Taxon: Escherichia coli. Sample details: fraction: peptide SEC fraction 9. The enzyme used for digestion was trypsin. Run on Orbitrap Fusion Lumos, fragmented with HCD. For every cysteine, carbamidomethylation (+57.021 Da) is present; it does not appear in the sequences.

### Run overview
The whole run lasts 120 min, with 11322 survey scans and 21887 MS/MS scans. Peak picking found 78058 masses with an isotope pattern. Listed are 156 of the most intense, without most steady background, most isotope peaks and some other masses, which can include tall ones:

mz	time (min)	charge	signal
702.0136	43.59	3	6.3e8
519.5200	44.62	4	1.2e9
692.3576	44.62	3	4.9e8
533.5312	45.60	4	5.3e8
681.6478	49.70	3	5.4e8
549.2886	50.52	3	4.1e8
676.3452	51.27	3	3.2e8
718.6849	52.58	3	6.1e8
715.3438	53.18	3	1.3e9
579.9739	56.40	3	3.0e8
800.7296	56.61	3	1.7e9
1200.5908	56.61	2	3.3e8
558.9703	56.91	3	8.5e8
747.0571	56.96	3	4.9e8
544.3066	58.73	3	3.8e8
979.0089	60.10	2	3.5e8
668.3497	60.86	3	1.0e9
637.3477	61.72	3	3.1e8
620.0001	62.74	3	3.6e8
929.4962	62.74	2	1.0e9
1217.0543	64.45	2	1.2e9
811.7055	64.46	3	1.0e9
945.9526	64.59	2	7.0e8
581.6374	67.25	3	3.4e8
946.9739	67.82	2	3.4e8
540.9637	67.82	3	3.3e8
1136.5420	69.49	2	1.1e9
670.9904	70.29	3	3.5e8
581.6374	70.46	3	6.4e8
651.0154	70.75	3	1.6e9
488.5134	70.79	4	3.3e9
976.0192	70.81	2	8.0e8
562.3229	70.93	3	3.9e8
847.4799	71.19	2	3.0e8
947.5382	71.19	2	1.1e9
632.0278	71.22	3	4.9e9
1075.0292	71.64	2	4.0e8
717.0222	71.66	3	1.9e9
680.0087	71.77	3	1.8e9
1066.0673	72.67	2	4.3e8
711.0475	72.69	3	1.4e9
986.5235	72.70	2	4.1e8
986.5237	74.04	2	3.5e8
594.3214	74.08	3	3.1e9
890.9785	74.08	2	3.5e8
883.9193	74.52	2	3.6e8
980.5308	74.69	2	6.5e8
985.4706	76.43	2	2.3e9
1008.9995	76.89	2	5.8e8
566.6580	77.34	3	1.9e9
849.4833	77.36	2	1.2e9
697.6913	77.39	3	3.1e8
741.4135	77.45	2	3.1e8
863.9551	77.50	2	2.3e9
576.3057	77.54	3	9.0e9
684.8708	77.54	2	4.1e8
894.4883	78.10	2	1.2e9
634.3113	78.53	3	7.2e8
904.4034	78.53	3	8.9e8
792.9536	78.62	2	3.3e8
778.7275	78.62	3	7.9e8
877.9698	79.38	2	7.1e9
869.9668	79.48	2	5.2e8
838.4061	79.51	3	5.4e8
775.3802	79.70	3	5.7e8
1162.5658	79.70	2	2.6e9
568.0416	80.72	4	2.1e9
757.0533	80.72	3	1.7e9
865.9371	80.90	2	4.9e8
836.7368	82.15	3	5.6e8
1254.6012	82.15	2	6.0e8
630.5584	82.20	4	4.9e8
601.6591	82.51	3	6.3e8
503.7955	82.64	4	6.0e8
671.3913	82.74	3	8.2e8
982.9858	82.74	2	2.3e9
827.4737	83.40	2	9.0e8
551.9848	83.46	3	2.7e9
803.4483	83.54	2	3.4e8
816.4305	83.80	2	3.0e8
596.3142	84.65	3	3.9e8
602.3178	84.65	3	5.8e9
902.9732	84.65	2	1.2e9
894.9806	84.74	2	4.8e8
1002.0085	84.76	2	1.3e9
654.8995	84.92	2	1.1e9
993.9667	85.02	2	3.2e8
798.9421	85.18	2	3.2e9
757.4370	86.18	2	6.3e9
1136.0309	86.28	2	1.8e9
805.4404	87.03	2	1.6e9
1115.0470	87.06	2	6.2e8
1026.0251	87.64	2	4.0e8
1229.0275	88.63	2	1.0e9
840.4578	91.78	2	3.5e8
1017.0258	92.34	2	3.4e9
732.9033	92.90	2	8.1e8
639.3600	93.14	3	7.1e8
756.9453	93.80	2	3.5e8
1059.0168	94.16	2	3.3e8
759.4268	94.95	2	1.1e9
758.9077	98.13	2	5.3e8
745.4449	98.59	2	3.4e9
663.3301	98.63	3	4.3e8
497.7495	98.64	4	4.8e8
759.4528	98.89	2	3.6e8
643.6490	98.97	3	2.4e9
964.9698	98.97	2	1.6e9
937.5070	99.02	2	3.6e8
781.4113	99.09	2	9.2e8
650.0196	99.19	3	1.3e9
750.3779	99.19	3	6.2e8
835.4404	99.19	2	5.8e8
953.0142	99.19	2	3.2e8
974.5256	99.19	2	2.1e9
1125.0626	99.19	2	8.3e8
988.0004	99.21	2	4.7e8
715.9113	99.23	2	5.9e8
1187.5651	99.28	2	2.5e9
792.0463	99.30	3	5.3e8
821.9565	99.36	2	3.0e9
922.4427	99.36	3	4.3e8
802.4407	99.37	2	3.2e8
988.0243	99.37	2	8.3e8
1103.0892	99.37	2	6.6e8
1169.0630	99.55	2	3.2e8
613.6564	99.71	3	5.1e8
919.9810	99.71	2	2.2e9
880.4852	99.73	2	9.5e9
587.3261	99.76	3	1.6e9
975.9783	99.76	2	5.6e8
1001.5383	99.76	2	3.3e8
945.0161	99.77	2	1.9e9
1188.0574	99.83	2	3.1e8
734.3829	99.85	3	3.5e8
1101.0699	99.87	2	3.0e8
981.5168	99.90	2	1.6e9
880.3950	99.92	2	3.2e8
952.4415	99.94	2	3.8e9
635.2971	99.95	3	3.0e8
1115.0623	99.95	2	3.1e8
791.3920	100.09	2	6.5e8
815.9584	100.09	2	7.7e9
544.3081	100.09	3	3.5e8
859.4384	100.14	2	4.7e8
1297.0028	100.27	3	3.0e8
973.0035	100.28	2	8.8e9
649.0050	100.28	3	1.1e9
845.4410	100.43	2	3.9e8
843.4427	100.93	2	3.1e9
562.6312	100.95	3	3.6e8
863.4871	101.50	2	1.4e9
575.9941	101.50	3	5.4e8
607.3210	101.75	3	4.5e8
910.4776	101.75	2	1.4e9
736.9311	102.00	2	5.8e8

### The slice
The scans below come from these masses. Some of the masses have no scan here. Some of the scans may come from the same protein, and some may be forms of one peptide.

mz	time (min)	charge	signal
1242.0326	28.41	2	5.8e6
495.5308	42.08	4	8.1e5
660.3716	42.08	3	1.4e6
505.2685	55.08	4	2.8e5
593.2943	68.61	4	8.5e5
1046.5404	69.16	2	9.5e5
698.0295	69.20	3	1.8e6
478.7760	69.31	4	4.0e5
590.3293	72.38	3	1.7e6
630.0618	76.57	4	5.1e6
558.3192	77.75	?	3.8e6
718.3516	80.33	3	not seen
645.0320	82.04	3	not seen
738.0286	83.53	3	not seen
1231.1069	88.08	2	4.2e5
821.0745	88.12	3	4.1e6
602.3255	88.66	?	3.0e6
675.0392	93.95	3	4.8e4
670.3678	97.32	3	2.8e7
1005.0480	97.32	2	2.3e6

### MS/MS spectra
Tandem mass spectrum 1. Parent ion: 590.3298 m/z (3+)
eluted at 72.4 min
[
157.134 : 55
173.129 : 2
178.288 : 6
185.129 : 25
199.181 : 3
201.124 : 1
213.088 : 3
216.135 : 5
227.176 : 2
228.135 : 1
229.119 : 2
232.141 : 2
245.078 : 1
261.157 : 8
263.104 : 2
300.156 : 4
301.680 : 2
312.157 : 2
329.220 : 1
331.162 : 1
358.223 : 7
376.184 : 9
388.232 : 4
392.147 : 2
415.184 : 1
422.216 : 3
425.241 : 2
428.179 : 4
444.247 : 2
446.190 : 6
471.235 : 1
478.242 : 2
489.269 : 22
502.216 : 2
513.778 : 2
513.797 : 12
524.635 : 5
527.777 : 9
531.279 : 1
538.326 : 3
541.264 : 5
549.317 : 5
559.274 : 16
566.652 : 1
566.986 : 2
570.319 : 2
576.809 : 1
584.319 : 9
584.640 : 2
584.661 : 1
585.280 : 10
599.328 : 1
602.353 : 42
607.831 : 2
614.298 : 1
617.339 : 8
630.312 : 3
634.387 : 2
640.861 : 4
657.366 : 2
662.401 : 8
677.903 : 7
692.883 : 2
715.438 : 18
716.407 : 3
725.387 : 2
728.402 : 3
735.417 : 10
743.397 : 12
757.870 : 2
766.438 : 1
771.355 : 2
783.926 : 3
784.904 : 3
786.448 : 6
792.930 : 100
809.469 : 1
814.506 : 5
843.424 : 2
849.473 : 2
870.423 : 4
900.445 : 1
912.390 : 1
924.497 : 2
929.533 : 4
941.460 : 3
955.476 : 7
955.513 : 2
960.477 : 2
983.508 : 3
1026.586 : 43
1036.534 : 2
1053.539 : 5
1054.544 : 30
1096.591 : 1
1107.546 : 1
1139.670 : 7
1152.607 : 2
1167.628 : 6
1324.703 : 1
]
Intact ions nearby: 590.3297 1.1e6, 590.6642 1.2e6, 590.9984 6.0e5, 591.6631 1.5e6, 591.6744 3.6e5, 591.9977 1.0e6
Suggested sequence: AIDDSKIPDVILIDGGK (confidence 0.99)
Annotation:
- a(2), 157.13
- b(2), 185.13
- internal IL-CO, 199.18
- internal ID-CO, 201.12
- internal PD, 213.09
- internal SK, 216.14
- internal IL, 227.18
- internal ID, 229.12
- y(3), 261.16
- b(3), 300.16
- y(6) 2+, 301.68
- internal PDV, 312.16
- internal SKI, 329.22
- internal DSK, 331.16
- y(7) 2+, 358.22
- y(4), 376.18
- b(4), 415.18
- internal IPDV, 425.24
- internal DSKI, 444.25
- internal DDSK, 446.19
- b(9) 2+, 478.24
- y(5), 489.27
- b(5), 502.22
- y(10) 2+, 513.80
- b(10) 2+, 527.78
- internal PDVIL, 538.33
- y(16) 3+, 566.65
- y(16) 3+ M+1, 566.99
- b(11) 2+, 584.32
- precursor-NH3 3+, 584.66
- y(6), 602.35
- b(6), 630.31
- y(12) 2+, 634.39
- b(12) 2+, 640.86
- y(13) 2+, 677.90
- y(7), 715.44
- b(7)-H2O, 725.39
- y(14) 2+, 735.42
- b(7), 743.40
- y(15)-H2O 2+, 783.93
- y(15) 2+, 792.93
- y(8), 814.51
- y(16) 2+, 849.47
- y(9), 929.53
- b(9), 955.48
- y(10), 1026.59
- b(10)-H2O, 1036.53
- b(10), 1054.54
- y(11), 1139.67
- b(11), 1167.63

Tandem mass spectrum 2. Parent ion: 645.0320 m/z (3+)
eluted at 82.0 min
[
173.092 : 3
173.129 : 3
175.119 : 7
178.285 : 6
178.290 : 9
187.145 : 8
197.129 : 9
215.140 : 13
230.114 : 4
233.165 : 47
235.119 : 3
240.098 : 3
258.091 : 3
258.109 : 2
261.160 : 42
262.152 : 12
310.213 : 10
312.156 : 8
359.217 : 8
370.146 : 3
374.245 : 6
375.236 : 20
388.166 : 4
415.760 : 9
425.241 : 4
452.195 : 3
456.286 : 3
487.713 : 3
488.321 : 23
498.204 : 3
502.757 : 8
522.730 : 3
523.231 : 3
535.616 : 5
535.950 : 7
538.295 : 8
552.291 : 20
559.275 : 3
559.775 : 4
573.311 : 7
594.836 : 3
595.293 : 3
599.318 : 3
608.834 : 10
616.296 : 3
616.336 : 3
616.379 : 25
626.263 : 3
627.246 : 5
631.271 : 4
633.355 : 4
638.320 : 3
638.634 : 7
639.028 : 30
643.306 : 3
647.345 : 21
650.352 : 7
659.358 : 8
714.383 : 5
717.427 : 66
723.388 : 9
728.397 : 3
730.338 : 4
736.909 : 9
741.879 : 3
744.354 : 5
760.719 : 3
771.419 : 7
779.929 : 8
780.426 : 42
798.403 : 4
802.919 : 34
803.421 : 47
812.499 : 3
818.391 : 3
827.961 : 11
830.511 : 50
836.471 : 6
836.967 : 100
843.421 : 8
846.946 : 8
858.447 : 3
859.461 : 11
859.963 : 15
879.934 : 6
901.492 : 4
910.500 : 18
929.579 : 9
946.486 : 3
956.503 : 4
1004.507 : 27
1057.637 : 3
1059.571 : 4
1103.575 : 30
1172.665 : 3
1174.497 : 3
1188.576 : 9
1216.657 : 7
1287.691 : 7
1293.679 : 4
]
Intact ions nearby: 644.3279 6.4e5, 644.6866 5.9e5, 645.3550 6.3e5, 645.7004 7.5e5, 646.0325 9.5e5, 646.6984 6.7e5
Suggested sequence: LFLSGKDDQVLTQLISR (confidence 0.99)
Annotation:
- y(1), 175.12
- internal LT-CO, 187.15
- internal LT-H2O, 197.13
- internal LT, 215.14
- internal TQ, 230.11
- a(2), 233.17
- b(2), 261.16
- y(2), 262.15
- y(6) 2+, 359.22
- b(3), 374.25
- y(3), 375.24
- y(7) 2+, 415.76
- y(8)-H2O 2+, 456.29
- y(4), 488.32
- b(9) 2+, 502.76
- b(10) 2+, 552.29
- b(11) 2+, 608.83
- y(5), 616.38
- precursor-H2O 3+, 639.03
- b(12)-H2O 2+, 650.35
- b(12) 2+, 659.36
- b(13)-H2O 2+, 714.38
- y(6), 717.43
- b(13) 2+, 723.39
- y(13)-NH3 2+, 728.40
- y(13) 2+, 736.91
- b(14)-NH3 2+, 771.42
- b(14) 2+, 779.93
- y(14) 2+, 780.43
- y(7)-H2O, 812.50
- b(15)-NH3 2+, 827.96
- y(7), 830.51
- b(15) 2+, 836.47
- y(15) 2+, 836.97
- y(16)-H2O 2+, 901.49
- y(16) 2+, 910.50
- y(8), 929.58
- b(9), 1004.51
- y(9), 1057.64
- b(10), 1103.58
- y(10), 1172.67
- b(11), 1216.66
- y(11), 1287.69

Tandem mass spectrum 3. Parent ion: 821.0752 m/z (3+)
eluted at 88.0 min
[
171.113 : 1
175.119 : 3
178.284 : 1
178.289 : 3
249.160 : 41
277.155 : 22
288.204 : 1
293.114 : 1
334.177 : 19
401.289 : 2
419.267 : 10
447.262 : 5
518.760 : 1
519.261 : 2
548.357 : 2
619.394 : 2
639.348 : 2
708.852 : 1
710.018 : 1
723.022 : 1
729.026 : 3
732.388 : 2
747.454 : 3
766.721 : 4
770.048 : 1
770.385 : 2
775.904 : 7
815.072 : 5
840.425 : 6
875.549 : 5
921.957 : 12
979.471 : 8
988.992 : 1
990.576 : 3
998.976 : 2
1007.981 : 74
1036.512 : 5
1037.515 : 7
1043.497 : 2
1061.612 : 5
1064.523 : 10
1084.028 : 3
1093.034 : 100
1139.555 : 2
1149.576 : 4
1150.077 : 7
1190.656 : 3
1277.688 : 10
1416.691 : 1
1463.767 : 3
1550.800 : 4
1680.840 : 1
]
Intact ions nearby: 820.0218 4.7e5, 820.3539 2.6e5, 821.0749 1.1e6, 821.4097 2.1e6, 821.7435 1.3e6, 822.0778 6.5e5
Suggested sequence: YLGIGDYESWSEADKQAFLIR (confidence 0.99)
Annotation:
- internal LG, 171.11
- y(1), 175.12
- a(2), 249.16
- b(2), 277.16
- y(2), 288.20
- internal YE, 293.11
- b(3), 334.18
- y(3), 401.29
- a(4), 419.27
- b(4), 447.26
- y(4), 548.36
- y(5), 619.39
- y(11) 2+, 639.35
- y(18) 3+, 710.02
- y(19) 3+, 729.03
- y(12) 2+, 732.39
- y(6), 747.45
- y(20) 3+, 766.72
- y(13) 2+, 775.90
- precursor-H2O 3+, 815.07
- y(14) 2+, 840.43
- y(7), 875.55
- y(15) 2+, 921.96
- y(16) 2+, 979.47
- y(8), 990.58
- y(17)-H2O 2+, 998.98
- y(17) 2+, 1007.98
- y(9), 1061.61
- y(18) 2+, 1064.52
- y(19)-H2O 2+, 1084.03
- y(19) 2+, 1093.03
- y(20) 2+, 1149.58
- y(20) 2+ M+1, 1150.08
- y(10), 1190.66
- y(11), 1277.69
- y(12), 1463.77
- y(13), 1550.80

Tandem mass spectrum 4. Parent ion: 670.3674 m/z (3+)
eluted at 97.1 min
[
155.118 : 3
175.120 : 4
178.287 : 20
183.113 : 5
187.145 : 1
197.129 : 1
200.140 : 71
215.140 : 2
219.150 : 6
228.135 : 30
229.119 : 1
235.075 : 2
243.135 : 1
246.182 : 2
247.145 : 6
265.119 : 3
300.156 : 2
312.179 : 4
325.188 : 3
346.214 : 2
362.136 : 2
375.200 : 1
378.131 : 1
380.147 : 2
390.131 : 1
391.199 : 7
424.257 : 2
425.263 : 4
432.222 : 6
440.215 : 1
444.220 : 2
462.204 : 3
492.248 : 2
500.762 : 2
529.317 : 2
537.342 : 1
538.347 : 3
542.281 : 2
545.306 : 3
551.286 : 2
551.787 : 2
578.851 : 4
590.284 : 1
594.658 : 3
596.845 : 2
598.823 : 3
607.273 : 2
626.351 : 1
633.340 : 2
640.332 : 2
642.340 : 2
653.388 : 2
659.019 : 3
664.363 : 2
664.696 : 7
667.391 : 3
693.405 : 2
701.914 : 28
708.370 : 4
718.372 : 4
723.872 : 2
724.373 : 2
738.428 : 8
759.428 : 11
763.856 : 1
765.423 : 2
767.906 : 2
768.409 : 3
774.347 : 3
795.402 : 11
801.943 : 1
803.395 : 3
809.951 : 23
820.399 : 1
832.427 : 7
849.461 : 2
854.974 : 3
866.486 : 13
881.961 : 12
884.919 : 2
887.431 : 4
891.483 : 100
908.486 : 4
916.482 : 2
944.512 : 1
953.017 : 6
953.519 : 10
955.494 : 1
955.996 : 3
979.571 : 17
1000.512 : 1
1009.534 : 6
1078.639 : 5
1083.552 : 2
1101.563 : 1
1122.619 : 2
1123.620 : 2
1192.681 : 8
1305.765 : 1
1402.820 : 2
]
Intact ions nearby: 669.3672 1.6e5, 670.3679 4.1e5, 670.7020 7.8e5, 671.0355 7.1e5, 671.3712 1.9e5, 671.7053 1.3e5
Suggested sequence: NIYTDPLNVLQAELLHR (confidence 0.99)
Annotation:
- y(1), 175.12
- a(2), 200.14
- internal EL-CO, 215.14
- b(2), 228.14
- internal EL, 243.14
- internal YT, 265.12
- y(2), 312.18
- internal PLN, 325.19
- internal YTD-H2O, 362.14
- internal YTD, 380.15
- b(3), 391.20
- internal PLNV, 424.26
- y(3), 425.26
- internal DPLN, 440.22
- b(4), 492.25
- internal PLNVL, 537.34
- y(4), 538.35
- y(15) 3+, 594.66
- y(10) 2+, 596.85
- b(5), 607.27
- y(11) 2+, 653.39
- precursor-H2O 3+, 664.36
- precursor-NH3 3+, 664.70
- y(5), 667.39
- y(12)-NH3 2+, 693.41
- y(12) 2+, 701.91
- y(6), 738.43
- y(13) 2+, 759.43
- y(14) 2+, 809.95
- y(7)-NH3, 849.46
- y(7), 866.49
- y(15) 2+, 891.48
- y(8), 979.57
- y(9), 1078.64
- y(10), 1192.68
- y(11), 1305.77
- y(12), 1402.82

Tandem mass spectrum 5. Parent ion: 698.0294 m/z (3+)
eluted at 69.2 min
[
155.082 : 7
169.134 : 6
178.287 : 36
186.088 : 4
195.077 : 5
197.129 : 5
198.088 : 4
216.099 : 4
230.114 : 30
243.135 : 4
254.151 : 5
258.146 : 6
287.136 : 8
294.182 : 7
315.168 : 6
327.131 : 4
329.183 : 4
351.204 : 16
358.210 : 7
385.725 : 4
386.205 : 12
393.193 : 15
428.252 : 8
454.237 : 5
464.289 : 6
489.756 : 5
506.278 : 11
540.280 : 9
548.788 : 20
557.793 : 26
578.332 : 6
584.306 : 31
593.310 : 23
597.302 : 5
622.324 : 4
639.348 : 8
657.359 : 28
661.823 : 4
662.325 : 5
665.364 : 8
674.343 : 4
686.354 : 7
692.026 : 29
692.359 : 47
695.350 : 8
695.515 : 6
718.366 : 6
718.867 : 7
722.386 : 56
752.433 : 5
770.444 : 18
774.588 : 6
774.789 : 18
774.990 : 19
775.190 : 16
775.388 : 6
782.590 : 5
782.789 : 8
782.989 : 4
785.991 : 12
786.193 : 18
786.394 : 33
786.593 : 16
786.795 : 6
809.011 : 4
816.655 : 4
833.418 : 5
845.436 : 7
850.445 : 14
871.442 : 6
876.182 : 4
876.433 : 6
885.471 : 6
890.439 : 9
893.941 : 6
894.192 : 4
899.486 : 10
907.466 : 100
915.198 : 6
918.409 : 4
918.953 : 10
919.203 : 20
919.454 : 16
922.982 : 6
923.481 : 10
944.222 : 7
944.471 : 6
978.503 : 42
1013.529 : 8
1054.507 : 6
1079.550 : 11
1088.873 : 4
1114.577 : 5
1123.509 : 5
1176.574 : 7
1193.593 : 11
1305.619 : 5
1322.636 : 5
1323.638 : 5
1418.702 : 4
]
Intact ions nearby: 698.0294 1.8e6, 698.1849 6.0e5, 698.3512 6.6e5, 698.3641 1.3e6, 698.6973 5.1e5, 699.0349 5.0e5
Suggested sequence: TQGVTAVIENTAGQGSNLGFK (confidence 0.99)
Annotation:
- internal QG, 186.09
- internal NT-H2O, 198.09
- internal NT, 216.10
- b(2), 230.11
- internal IE, 243.14
- internal GVT, 258.15
- b(3), 287.14
- y(2), 294.18
- internal SNL, 315.17
- internal GVTA, 329.18
- y(3), 351.20
- a(4), 358.21
- b(4), 386.21
- y(9) 2+, 454.24
- y(4), 464.29
- y(10) 2+, 489.76
- y(11) 2+, 540.28
- y(5), 578.33
- y(12) 2+, 597.30
- b(7)-H2O, 639.35
- b(7), 657.36
- y(13) 2+, 661.82
- y(13) 2+ M+1, 662.33
- y(6), 665.36
- precursor-H2O 3+, 692.03
- precursor-NH3 3+, 692.36
- y(14) 2+, 718.37
- y(14) 2+ M+1, 718.87
- y(7), 722.39
- b(8)-H2O, 752.43
- b(8), 770.44
- y(8)-NH3, 833.42
- y(17)-NH3 2+, 845.44
- y(8), 850.45
- y(9)-NH3, 890.44
- b(9), 899.49
- y(9), 907.47
- y(19)-H2O 2+, 922.98
- y(19)-NH3 2+, 923.48
- y(10), 978.50
- b(10), 1013.53
- y(11), 1079.55
- b(11), 1114.58
- y(12)-NH3, 1176.57
- y(12), 1193.59
- y(13)-NH3, 1305.62
- y(13), 1322.64
- y(13) M+1, 1323.64
- y(14)-NH3, 1418.70

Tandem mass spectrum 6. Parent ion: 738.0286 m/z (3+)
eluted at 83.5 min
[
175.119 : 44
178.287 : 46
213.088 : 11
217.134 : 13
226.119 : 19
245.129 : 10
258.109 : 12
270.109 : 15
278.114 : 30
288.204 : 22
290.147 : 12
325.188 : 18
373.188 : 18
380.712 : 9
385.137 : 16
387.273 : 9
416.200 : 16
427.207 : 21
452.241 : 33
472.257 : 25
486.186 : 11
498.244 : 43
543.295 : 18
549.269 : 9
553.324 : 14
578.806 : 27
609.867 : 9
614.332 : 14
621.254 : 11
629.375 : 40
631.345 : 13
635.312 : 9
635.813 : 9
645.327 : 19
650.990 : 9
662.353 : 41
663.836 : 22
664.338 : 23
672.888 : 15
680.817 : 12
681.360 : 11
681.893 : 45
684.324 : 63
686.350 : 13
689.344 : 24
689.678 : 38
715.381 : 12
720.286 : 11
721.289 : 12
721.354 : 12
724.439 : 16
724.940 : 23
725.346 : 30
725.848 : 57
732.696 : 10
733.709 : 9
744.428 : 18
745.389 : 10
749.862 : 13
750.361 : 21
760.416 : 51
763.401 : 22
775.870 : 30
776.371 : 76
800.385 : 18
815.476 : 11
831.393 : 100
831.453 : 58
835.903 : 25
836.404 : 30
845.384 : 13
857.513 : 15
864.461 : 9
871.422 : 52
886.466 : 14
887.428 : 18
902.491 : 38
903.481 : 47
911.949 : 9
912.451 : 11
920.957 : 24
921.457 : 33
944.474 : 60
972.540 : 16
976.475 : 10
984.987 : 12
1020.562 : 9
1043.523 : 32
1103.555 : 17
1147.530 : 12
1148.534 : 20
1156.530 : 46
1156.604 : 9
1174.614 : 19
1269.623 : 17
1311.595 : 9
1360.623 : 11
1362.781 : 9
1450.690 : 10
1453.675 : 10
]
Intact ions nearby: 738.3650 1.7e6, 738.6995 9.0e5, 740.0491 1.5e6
Suggested sequence: YNITGITPGDDYAAMNQVLR (confidence 0.99)
Annotation:
- y(1), 175.12
- internal PGD, 270.11
- b(2), 278.11
- y(2), 288.20
- b(3)-H2O, 373.19
- y(6) 2+, 380.71
- internal PGDD, 385.14
- y(3), 387.27
- b(5), 549.27
- y(5), 629.38
- b(6)-NH3, 645.33
- b(6), 662.35
- y(13) 2+, 725.35
- b(7)-H2O, 745.39
- y(6), 760.42
- b(7), 763.40
- y(14) 2+, 775.87
- y(7), 831.45
- y(8), 902.49
- b(11), 1147.53
Likely also present: FPQVAATGDGPDIIFWAHDR (3+), giving b(2) 245.13, y(2) 290.15, y(3) 427.21, b(4) 472.26, y(4) 498.24, b(5) 543.30, b(6) 614.33, y(5) 684.32, b(7) 715.38, y(6) 831.39, b(9) 887.43, y(7) 944.47, b(12) 1156.53, b(13) 1269.62

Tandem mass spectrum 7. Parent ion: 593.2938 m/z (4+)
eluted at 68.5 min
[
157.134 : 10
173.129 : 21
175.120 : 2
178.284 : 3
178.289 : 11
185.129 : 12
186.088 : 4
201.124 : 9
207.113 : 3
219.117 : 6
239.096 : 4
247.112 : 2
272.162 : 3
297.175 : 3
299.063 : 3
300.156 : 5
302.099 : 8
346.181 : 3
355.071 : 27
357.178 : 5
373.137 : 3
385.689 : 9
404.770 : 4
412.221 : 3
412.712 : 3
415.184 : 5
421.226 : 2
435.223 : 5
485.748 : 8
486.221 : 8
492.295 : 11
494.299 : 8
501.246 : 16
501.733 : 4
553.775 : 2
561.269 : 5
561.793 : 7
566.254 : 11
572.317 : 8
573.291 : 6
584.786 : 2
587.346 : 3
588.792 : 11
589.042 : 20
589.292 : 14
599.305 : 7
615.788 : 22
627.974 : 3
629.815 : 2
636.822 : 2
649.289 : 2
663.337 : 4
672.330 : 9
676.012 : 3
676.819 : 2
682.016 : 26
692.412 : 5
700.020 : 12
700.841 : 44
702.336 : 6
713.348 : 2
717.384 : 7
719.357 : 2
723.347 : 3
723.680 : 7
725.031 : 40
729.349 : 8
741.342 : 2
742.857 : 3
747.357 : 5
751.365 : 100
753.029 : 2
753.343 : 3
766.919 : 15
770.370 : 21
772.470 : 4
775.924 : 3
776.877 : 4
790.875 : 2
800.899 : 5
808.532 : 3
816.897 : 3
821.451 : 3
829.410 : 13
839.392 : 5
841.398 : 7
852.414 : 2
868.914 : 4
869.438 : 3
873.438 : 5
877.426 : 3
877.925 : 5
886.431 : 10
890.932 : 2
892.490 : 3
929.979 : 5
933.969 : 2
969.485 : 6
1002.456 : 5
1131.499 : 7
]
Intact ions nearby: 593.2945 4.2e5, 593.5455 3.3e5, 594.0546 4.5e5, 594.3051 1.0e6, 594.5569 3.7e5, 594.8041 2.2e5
Suggested sequence: LADDALNGVTGLVEYHEHFNR (confidence 0.99)
Annotation:
- a(2), 157.13
- internal VT-CO, 173.13
- y(1), 175.12
- b(2), 185.13
- internal VT, 201.12
- a(3), 272.16
- b(3), 300.16
- internal ADD, 302.10
- internal ADDA, 373.14
- b(4), 415.18
- b(5), 486.22
- y(12) 3+, 501.25
- y(7) 2+, 501.73
- y(8) 2+, 566.25
- y(4), 573.29
- precursor-H2O 4+, 588.79
- precursor-NH3 4+, 589.04
- precursor-NH3 4+ M+1, 589.29
- b(6), 599.31
- y(9) 2+, 615.79
- y(10) 2+, 672.33
- y(11) 2+, 700.84
- y(5), 702.34
- b(7), 713.35
- y(19) 3+, 729.35
- y(12)-NH3 2+, 742.86
- y(12) 2+, 751.37
- y(20) 3+, 753.03
- b(8)-NH3, 753.34
- b(8), 770.37
- y(13) 2+, 800.90
- y(14) 2+, 829.41
- y(6), 839.39
- b(9)-NH3, 852.41
- b(9), 869.44
- y(15)-H2O 2+, 877.43
- y(15)-NH3 2+, 877.93
- y(15) 2+, 886.43
- b(17)-NH3 2+, 890.93
- y(16)-H2O 2+, 933.97
- y(17)-H2O 2+, 969.49
- y(7), 1002.46
- y(8), 1131.50

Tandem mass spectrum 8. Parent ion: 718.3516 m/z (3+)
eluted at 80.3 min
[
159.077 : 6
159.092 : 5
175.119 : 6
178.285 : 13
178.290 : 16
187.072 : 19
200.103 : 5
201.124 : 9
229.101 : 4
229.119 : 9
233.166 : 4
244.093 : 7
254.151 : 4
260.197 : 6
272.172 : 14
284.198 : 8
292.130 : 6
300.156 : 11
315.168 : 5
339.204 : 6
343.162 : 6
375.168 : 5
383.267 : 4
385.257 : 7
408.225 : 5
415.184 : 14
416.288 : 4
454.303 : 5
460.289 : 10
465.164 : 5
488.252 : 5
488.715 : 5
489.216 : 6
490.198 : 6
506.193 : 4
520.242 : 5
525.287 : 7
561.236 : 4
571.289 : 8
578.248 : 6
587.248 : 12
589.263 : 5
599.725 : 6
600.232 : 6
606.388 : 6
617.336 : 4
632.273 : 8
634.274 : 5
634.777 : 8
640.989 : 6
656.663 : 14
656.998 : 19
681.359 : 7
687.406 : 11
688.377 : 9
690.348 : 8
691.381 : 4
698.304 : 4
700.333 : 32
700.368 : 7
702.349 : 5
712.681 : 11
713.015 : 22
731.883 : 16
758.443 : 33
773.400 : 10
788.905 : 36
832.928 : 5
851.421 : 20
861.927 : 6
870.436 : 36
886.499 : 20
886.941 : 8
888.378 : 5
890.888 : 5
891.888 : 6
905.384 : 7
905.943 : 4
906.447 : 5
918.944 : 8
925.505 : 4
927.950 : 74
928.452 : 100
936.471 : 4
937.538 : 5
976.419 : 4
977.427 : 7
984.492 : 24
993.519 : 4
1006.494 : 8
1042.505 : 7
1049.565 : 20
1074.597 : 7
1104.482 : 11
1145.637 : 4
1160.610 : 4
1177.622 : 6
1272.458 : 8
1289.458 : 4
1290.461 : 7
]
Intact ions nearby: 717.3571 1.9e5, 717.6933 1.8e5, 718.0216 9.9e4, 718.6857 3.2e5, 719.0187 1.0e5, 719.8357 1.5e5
Suggested sequence: DAGVM[Oxidation]AASWAQYQAQDALIK (confidence 0.99)
Annotation:
- a(2), 159.08
- immonium W, 159.09
- b(2), 187.07
- b(3), 244.09
- y(2), 260.20
- a(4), 315.17
- b(4), 343.16
- b(5), 490.20
- y(9) 2+, 525.29
- b(6), 561.24
- b(7), 632.27
- y(6), 687.41
- precursor-NH3 3+, 712.68
- precursor-NH3 3+ M+1, 713.02
- y(7), 758.44
- y(8), 886.50
- b(9), 905.38
- y(16) 2+, 905.94
- y(16) 2+ M+1, 906.45
- b(10), 976.42
- y(9), 1049.57
- b(11), 1104.48
- y(10), 1177.62
Likely also present: ADIDYNTSEAHTTYGVIGVK (3+), giving b(3) 300.16, b(4) 415.18, y(4) 416.29, b(5) 578.25, y(9) 937.54, y(10) 1074.60, y(11) 1145.64

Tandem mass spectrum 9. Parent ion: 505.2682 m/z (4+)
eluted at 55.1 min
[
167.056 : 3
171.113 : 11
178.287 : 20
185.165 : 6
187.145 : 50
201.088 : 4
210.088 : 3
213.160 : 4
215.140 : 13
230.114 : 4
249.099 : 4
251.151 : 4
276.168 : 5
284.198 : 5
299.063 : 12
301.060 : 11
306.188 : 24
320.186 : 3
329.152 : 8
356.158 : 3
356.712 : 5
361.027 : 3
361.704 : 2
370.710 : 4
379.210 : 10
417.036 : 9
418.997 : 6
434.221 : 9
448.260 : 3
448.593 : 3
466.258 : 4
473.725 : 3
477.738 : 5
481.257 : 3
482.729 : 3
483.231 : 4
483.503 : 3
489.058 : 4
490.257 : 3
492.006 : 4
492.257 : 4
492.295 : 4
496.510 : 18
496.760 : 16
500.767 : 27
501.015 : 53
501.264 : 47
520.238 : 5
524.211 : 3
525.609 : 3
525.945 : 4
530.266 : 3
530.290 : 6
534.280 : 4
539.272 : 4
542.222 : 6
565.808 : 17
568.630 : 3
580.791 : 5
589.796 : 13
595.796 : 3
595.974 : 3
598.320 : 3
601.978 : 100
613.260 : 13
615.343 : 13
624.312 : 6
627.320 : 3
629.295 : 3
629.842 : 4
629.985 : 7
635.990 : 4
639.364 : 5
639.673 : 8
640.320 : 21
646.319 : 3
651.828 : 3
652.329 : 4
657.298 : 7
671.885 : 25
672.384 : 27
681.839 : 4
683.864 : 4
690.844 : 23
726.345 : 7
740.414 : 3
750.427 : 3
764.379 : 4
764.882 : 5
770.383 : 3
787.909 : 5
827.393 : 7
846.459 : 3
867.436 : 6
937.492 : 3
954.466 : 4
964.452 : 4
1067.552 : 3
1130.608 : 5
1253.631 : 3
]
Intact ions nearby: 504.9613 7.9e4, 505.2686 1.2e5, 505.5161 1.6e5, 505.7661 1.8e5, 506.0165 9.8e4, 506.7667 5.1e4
Suggested sequence: TLTQAHLWLSPLHDETR (confidence 0.99)
Annotation:
- a(2), 187.15
- b(2), 215.14
- internal TQ, 230.11
- internal HL, 251.15
- y(2), 276.17
- y(5) 2+, 329.15
- y(7) 2+, 434.22
- y(8) 2+, 477.74
- precursor-H2O 4+, 500.77
- precursor-NH3 4+, 501.02
- precursor-NH3 4+ M+1, 501.26
- y(4), 520.24
- y(13) 3+, 525.61
- y(13) 3+ M+1, 525.95
- y(9) 2+, 534.28
- y(15) 3+, 601.98
- y(10) 2+, 627.32
- y(16) 3+, 639.67
- y(5), 657.30
- b(12)-H2O 2+, 672.38
- y(11) 2+, 683.86
- y(6), 770.38
- y(13) 2+, 787.91
- y(7), 867.44
- y(8), 954.47
- y(9), 1067.55
- y(10), 1253.63
Likely also present: LQHLFTTTLHTLAGEHEA (4+), giving y(3) 356.16, b(3) 379.21, b(4) 492.30, y(5) 542.22, y(6) 613.26, b(5) 639.36, y(7) 726.35, b(6) 740.41, y(8) 827.39, y(9) 964.45

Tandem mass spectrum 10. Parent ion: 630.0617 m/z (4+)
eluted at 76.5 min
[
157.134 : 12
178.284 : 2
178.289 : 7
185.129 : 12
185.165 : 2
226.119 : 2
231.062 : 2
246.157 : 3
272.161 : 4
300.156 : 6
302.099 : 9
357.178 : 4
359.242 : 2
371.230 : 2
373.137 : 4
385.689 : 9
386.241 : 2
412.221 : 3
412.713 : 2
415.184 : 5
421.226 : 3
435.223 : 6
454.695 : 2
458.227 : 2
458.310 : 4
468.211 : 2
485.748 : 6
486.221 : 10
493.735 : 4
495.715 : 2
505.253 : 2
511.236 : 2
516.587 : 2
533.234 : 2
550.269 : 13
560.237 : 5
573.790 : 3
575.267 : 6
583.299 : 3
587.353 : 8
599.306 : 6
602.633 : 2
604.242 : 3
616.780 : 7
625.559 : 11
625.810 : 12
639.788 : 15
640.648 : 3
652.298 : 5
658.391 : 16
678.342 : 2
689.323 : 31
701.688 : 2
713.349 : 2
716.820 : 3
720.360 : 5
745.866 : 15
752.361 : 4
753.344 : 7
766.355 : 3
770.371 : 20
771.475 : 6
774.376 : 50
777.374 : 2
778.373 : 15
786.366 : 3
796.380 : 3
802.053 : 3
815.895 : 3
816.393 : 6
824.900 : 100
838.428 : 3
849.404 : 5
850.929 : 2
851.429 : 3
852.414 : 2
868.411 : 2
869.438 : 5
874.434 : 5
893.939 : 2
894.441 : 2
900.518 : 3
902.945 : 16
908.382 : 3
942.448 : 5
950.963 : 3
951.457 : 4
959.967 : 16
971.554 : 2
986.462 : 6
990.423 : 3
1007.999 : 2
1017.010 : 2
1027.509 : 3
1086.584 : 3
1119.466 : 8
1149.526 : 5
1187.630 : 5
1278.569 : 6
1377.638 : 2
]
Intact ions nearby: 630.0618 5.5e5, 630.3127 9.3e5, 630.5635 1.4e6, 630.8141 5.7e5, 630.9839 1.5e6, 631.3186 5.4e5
Against scan 7, the neutral mass is about 147.07 Da heavier. Shared peaks include that scan's b(2), b(3), b(4), b(5), b(6), b(7), b(8) and b(9). Moved by the same mass, divided by the ion's charge: that scan's y(4) to 720.36 (y(5) here), y(5) to 849.40 (y(6) here), y(6) to 986.46 (y(7) here), y(7) to 1149.53 (y(8) here), y(7) 2+ to 575.27 (y(8) 2+ here).
Suggested sequence: LADDALNGVTGLVEYHEHFNRF (confidence 0.99)
Annotation:
- a(2), 157.13
- b(2), 185.13
- internal DD, 231.06
- a(3), 272.16
- b(3), 300.16
- internal ADD, 302.10
- internal VTGL, 371.23
- internal ADDA, 373.14
- b(4), 415.18
- a(5), 458.23
- b(5)-H2O, 468.21
- b(5), 486.22
- y(7) 2+, 493.74
- y(12) 3+, 516.59
- y(13) 3+, 550.27
- y(8) 2+, 575.27
- y(4), 583.30
- b(6), 599.31
- precursor-H2O 4+, 625.56
- precursor-NH3 4+, 625.81
- y(9) 2+, 639.79
- y(10) 2+, 689.32
- y(18) 3+, 701.69
- b(7), 713.35
- y(5), 720.36
- y(11) 2+, 745.87
- b(8)-H2O, 752.36
- b(8)-NH3, 753.34
- b(8), 770.37
- y(12) 2+, 774.38
- y(20) 3+, 778.37
- y(21) 3+, 802.05
- y(13)-H2O 2+, 815.90
- y(13)-NH3 2+, 816.39
- y(13) 2+, 824.90
- y(6), 849.40
- b(9)-H2O, 851.43
- b(9)-NH3, 852.41
- b(9), 869.44
- y(14) 2+, 874.43
- y(15)-H2O 2+, 893.94
- y(15)-H2O 2+ M+1, 894.44
- y(15) 2+, 902.95
- y(16)-H2O 2+, 950.96
- y(16)-NH3 2+, 951.46
- y(16) 2+, 959.97
- y(7), 986.46
- y(17)-NH3 2+, 1008.00
- b(11), 1027.51
- y(8), 1149.53
- y(9), 1278.57
- y(10), 1377.64

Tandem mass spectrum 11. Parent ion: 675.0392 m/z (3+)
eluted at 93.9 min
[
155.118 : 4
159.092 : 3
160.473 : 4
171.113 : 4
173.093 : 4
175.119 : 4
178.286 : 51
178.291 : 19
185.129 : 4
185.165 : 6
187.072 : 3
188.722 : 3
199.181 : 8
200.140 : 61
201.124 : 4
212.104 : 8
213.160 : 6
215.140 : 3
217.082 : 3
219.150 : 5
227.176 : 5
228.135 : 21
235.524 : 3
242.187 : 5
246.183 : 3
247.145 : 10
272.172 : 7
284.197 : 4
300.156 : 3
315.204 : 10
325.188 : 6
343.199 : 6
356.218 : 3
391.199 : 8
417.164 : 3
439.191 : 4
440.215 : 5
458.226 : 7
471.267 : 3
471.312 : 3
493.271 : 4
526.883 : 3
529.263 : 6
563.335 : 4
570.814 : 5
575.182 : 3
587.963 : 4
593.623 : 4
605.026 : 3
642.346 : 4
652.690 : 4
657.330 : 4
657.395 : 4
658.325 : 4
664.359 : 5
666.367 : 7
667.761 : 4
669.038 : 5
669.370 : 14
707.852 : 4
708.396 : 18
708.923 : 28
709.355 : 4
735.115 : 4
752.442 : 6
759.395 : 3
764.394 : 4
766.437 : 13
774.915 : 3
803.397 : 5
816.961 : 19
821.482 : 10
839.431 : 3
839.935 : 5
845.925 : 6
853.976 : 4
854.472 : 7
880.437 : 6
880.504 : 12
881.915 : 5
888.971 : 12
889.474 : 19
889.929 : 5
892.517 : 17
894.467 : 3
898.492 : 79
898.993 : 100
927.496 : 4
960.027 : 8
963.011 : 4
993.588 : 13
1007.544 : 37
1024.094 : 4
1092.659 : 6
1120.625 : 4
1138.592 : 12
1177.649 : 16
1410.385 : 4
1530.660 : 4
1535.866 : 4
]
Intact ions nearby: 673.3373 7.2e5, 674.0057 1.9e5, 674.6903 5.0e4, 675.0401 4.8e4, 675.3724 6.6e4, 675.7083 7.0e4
Relative to scan 4, this peptide measures about 14.02 Da heavier. Recurring here: scan 4's b(2), b(3) and y(1). Moved by the same mass, divided by the ion's charge: that scan's y(6) to 752.44, y(7) to 880.50, y(8) to 993.59, y(9) to 1092.66, y(12) 2+ to 708.92.
Suggested sequence: NIYTDPLNVLQAE[Methyl]LLHR (confidence 0.85)
Annotation:
- y(1), 175.12
- a(2), 200.14
- b(2), 228.14
- internal PLN, 325.19
- b(3), 391.20
- internal DPLN, 440.22
- precursor-H2O 3+, 669.04
- precursor-NH3 3+, 669.37
- y(12) 2+, 708.92
- y(6), 752.44
- y(13) 2+, 766.44
- y(14) 2+, 816.96
- y(7), 880.50
- y(15) 2+, 898.49
- y(15) 2+ M+1, 898.99
- y(8), 993.59
- y(9), 1092.66

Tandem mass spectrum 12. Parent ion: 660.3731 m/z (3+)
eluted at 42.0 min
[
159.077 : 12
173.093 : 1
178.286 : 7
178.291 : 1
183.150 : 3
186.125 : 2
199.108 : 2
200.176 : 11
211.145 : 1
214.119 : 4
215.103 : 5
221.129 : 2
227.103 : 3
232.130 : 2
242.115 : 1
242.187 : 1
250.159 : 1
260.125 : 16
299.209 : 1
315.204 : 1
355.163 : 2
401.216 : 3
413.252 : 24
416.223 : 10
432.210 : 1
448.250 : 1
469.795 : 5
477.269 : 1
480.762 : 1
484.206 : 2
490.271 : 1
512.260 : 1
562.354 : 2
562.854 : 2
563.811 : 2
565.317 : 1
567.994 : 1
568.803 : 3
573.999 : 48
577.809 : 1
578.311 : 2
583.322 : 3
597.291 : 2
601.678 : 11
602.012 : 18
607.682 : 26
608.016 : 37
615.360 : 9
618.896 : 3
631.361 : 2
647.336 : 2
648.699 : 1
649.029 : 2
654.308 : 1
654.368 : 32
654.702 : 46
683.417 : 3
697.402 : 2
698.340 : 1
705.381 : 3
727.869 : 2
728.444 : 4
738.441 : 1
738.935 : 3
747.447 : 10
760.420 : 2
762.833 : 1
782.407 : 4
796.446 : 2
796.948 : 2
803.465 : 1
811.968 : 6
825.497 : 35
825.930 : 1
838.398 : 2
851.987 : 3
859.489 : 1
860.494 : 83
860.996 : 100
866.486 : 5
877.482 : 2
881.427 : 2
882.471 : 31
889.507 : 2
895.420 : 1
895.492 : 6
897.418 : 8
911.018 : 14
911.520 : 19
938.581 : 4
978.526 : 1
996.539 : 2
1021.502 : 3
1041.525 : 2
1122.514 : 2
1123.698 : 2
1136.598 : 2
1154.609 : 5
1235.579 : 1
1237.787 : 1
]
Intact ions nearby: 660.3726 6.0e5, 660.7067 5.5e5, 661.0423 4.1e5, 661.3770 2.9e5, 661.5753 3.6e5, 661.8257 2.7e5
Suggested sequence: SATPEQELGKLPLGSRPAK (confidence 0.99)
Annotation:
- b(2), 159.08
- internal AT, 173.09
- internal LP-CO, 183.15
- internal GK, 186.13
- internal TP, 199.11
- internal LP, 211.15
- internal PE, 227.10
- a(3), 232.13
- b(3)-H2O, 242.12
- internal KL, 242.19
- b(3), 260.13
- internal LGK, 299.21
- y(3), 315.20
- internal PEQ, 355.16
- y(8) 2+, 413.25
- y(9) 2+, 469.80
- internal PEQE, 484.21
- b(10)-H2O 2+, 512.26
- y(11) 2+, 562.35
- y(11) 2+ M+1, 562.85
- b(11)-H2O 2+, 568.80
- y(16) 3+, 574.00
- b(11) 2+, 577.81
- b(11) 2+ M+1, 578.31
- internal PEQEL, 597.29
- y(17) 3+, 607.68
- y(17) 3+ M+1, 608.02
- y(6), 615.36
- y(12) 2+, 618.90
- y(18) 3+, 631.36
- internal PEQELG, 654.31
- precursor-H2O 3+, 654.37
- precursor-NH3 3+, 654.70
- y(13) 2+, 683.42
- y(7), 728.44
- y(14)-H2O 2+, 738.44
- y(14)-NH3 2+, 738.94
- y(14) 2+, 747.45
- y(15) 2+, 811.97
- y(8), 825.50
- b(8)-H2O, 838.40
- y(16)-NH3 2+, 851.99
- y(16) 2+, 860.49
- y(16) 2+ M+1, 861.00
- b(9)-H2O, 895.42
- y(17) 2+, 911.02
- y(17) 2+ M+1, 911.52
- y(9), 938.58
- b(10), 1041.53
- y(11), 1123.70
- b(11)-H2O, 1136.60
- b(11), 1154.61

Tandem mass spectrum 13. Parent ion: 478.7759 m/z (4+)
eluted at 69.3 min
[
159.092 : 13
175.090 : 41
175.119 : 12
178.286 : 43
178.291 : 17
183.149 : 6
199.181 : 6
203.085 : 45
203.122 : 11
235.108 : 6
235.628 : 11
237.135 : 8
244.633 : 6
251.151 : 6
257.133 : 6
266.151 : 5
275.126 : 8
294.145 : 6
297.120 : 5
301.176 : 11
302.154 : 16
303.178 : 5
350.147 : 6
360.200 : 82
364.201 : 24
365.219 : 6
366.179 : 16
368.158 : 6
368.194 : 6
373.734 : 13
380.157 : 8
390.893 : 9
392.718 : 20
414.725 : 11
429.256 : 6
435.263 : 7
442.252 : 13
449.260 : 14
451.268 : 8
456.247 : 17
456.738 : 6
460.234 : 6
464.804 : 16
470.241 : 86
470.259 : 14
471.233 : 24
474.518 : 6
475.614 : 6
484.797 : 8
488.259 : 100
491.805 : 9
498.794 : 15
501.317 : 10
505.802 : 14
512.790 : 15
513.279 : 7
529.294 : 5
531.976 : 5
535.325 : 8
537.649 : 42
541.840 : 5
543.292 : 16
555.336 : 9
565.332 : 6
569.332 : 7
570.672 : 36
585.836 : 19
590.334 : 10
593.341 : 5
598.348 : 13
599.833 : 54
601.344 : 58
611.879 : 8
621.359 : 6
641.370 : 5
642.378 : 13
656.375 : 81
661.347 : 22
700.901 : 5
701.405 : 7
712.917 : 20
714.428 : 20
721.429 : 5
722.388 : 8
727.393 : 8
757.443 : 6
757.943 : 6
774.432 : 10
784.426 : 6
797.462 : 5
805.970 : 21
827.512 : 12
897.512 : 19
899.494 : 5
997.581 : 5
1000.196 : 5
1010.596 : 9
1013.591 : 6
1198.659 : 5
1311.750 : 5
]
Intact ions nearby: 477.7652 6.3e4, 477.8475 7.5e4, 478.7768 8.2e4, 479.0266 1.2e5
Suggested sequence: AMVPLIHHWLIIQGQR (confidence 0.50); else AMVPLLHHWLIIQGQR (confidence 0.50)
Annotation for the first candidate:
- immonium W, 159.09
- a(2), 175.09
- y(1), 175.12
- b(2), 203.09
- y(4) 2+, 244.63
- internal IH, 251.15
- internal HH, 275.13
- y(5) 2+, 301.18
- b(3), 302.15
- y(2), 303.18
- y(3), 360.20
- y(4)-NH3, 471.23
- precursor-NH3 4+, 474.52
- b(12) 3+, 475.61
- y(4), 488.26
- y(13) 3+, 537.65
- b(9) 2+, 543.29
- y(14) 3+, 570.67
- internal PLIHH, 598.35
- b(10) 2+, 599.83
- y(5), 601.34
- b(11) 2+, 656.38
- y(11) 2+, 700.90
- y(11) 2+ M+1, 701.41
- b(12) 2+, 712.92
- y(6), 714.43
- y(12) 2+, 757.44
- y(12) 2+ M+1, 757.94
- internal PLIHHW, 784.43
- y(13)-NH3 2+, 797.46
- y(13) 2+, 805.97
- y(7), 827.51
- b(8), 899.49
- y(8), 1013.59
- b(10), 1198.66
- b(11), 1311.75

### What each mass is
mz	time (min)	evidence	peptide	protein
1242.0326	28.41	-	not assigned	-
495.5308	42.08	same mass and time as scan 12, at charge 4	SATPEQELGKLPLGSRPAK	ppc
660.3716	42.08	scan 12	SATPEQELGKLPLGSRPAK	ppc
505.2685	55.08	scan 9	TLTQAHLWLSPLHDETR	zapE
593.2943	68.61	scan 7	LADDALNGVTGLVEYHEHFNR	yhbS
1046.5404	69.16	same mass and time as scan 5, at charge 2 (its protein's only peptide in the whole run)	TQGVTAVIENTAGQGSNLGFK	nfo (rests on one peptide)
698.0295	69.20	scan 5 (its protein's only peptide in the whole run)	TQGVTAVIENTAGQGSNLGFK	nfo (rests on one peptide)
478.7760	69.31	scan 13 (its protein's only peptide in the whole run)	AMVPLIHHWLIIQGQR (I or L uncertain)	sgrR (rests on one peptide)
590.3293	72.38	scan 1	AIDDSKIPDVILIDGGK	uvrC
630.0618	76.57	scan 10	LADDALNGVTGLVEYHEHFNRF	yhbS
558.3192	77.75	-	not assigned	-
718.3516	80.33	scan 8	DAGVM[Oxidation]AASWAQYQAQDALIK	ppc
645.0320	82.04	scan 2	LFLSGKDDQVLTQLISR	uvrC
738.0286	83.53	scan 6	YNITGITPGDDYAAMNQVLR	uvrC
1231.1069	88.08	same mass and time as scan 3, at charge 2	YLGIGDYESWSEADKQAFLIR	ppc
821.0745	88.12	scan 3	YLGIGDYESWSEADKQAFLIR	ppc
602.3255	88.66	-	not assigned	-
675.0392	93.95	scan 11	NIYTDPLNVLQAE[Methyl]LLHR	ppc
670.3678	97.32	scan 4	NIYTDPLNVLQAELLHR	ppc
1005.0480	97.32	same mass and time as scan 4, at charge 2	NIYTDPLNVLQAELLHR	ppc

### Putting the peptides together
- Scans 1, 2 and 6: 3 peptides of UvrABC system protein C (uvrC, P0A8G2). These scans cover residues 197-213, 428-447 and 453-469 of its 610 residues.
- Scans 3, 4, 8, 11 and 12: 4 peptides of Phosphoenolpyruvate carboxylase (ppc, Q8X743). These scans cover residues 412-432, 547-566, 684-702 and 833-849 of its 883 residues.
- Scans 7 and 10: 2 peptides of Uncharacterized N-acetyltransferase YhbS (yhbS, P63419). These scans cover residues 146-167 of its 167 residues.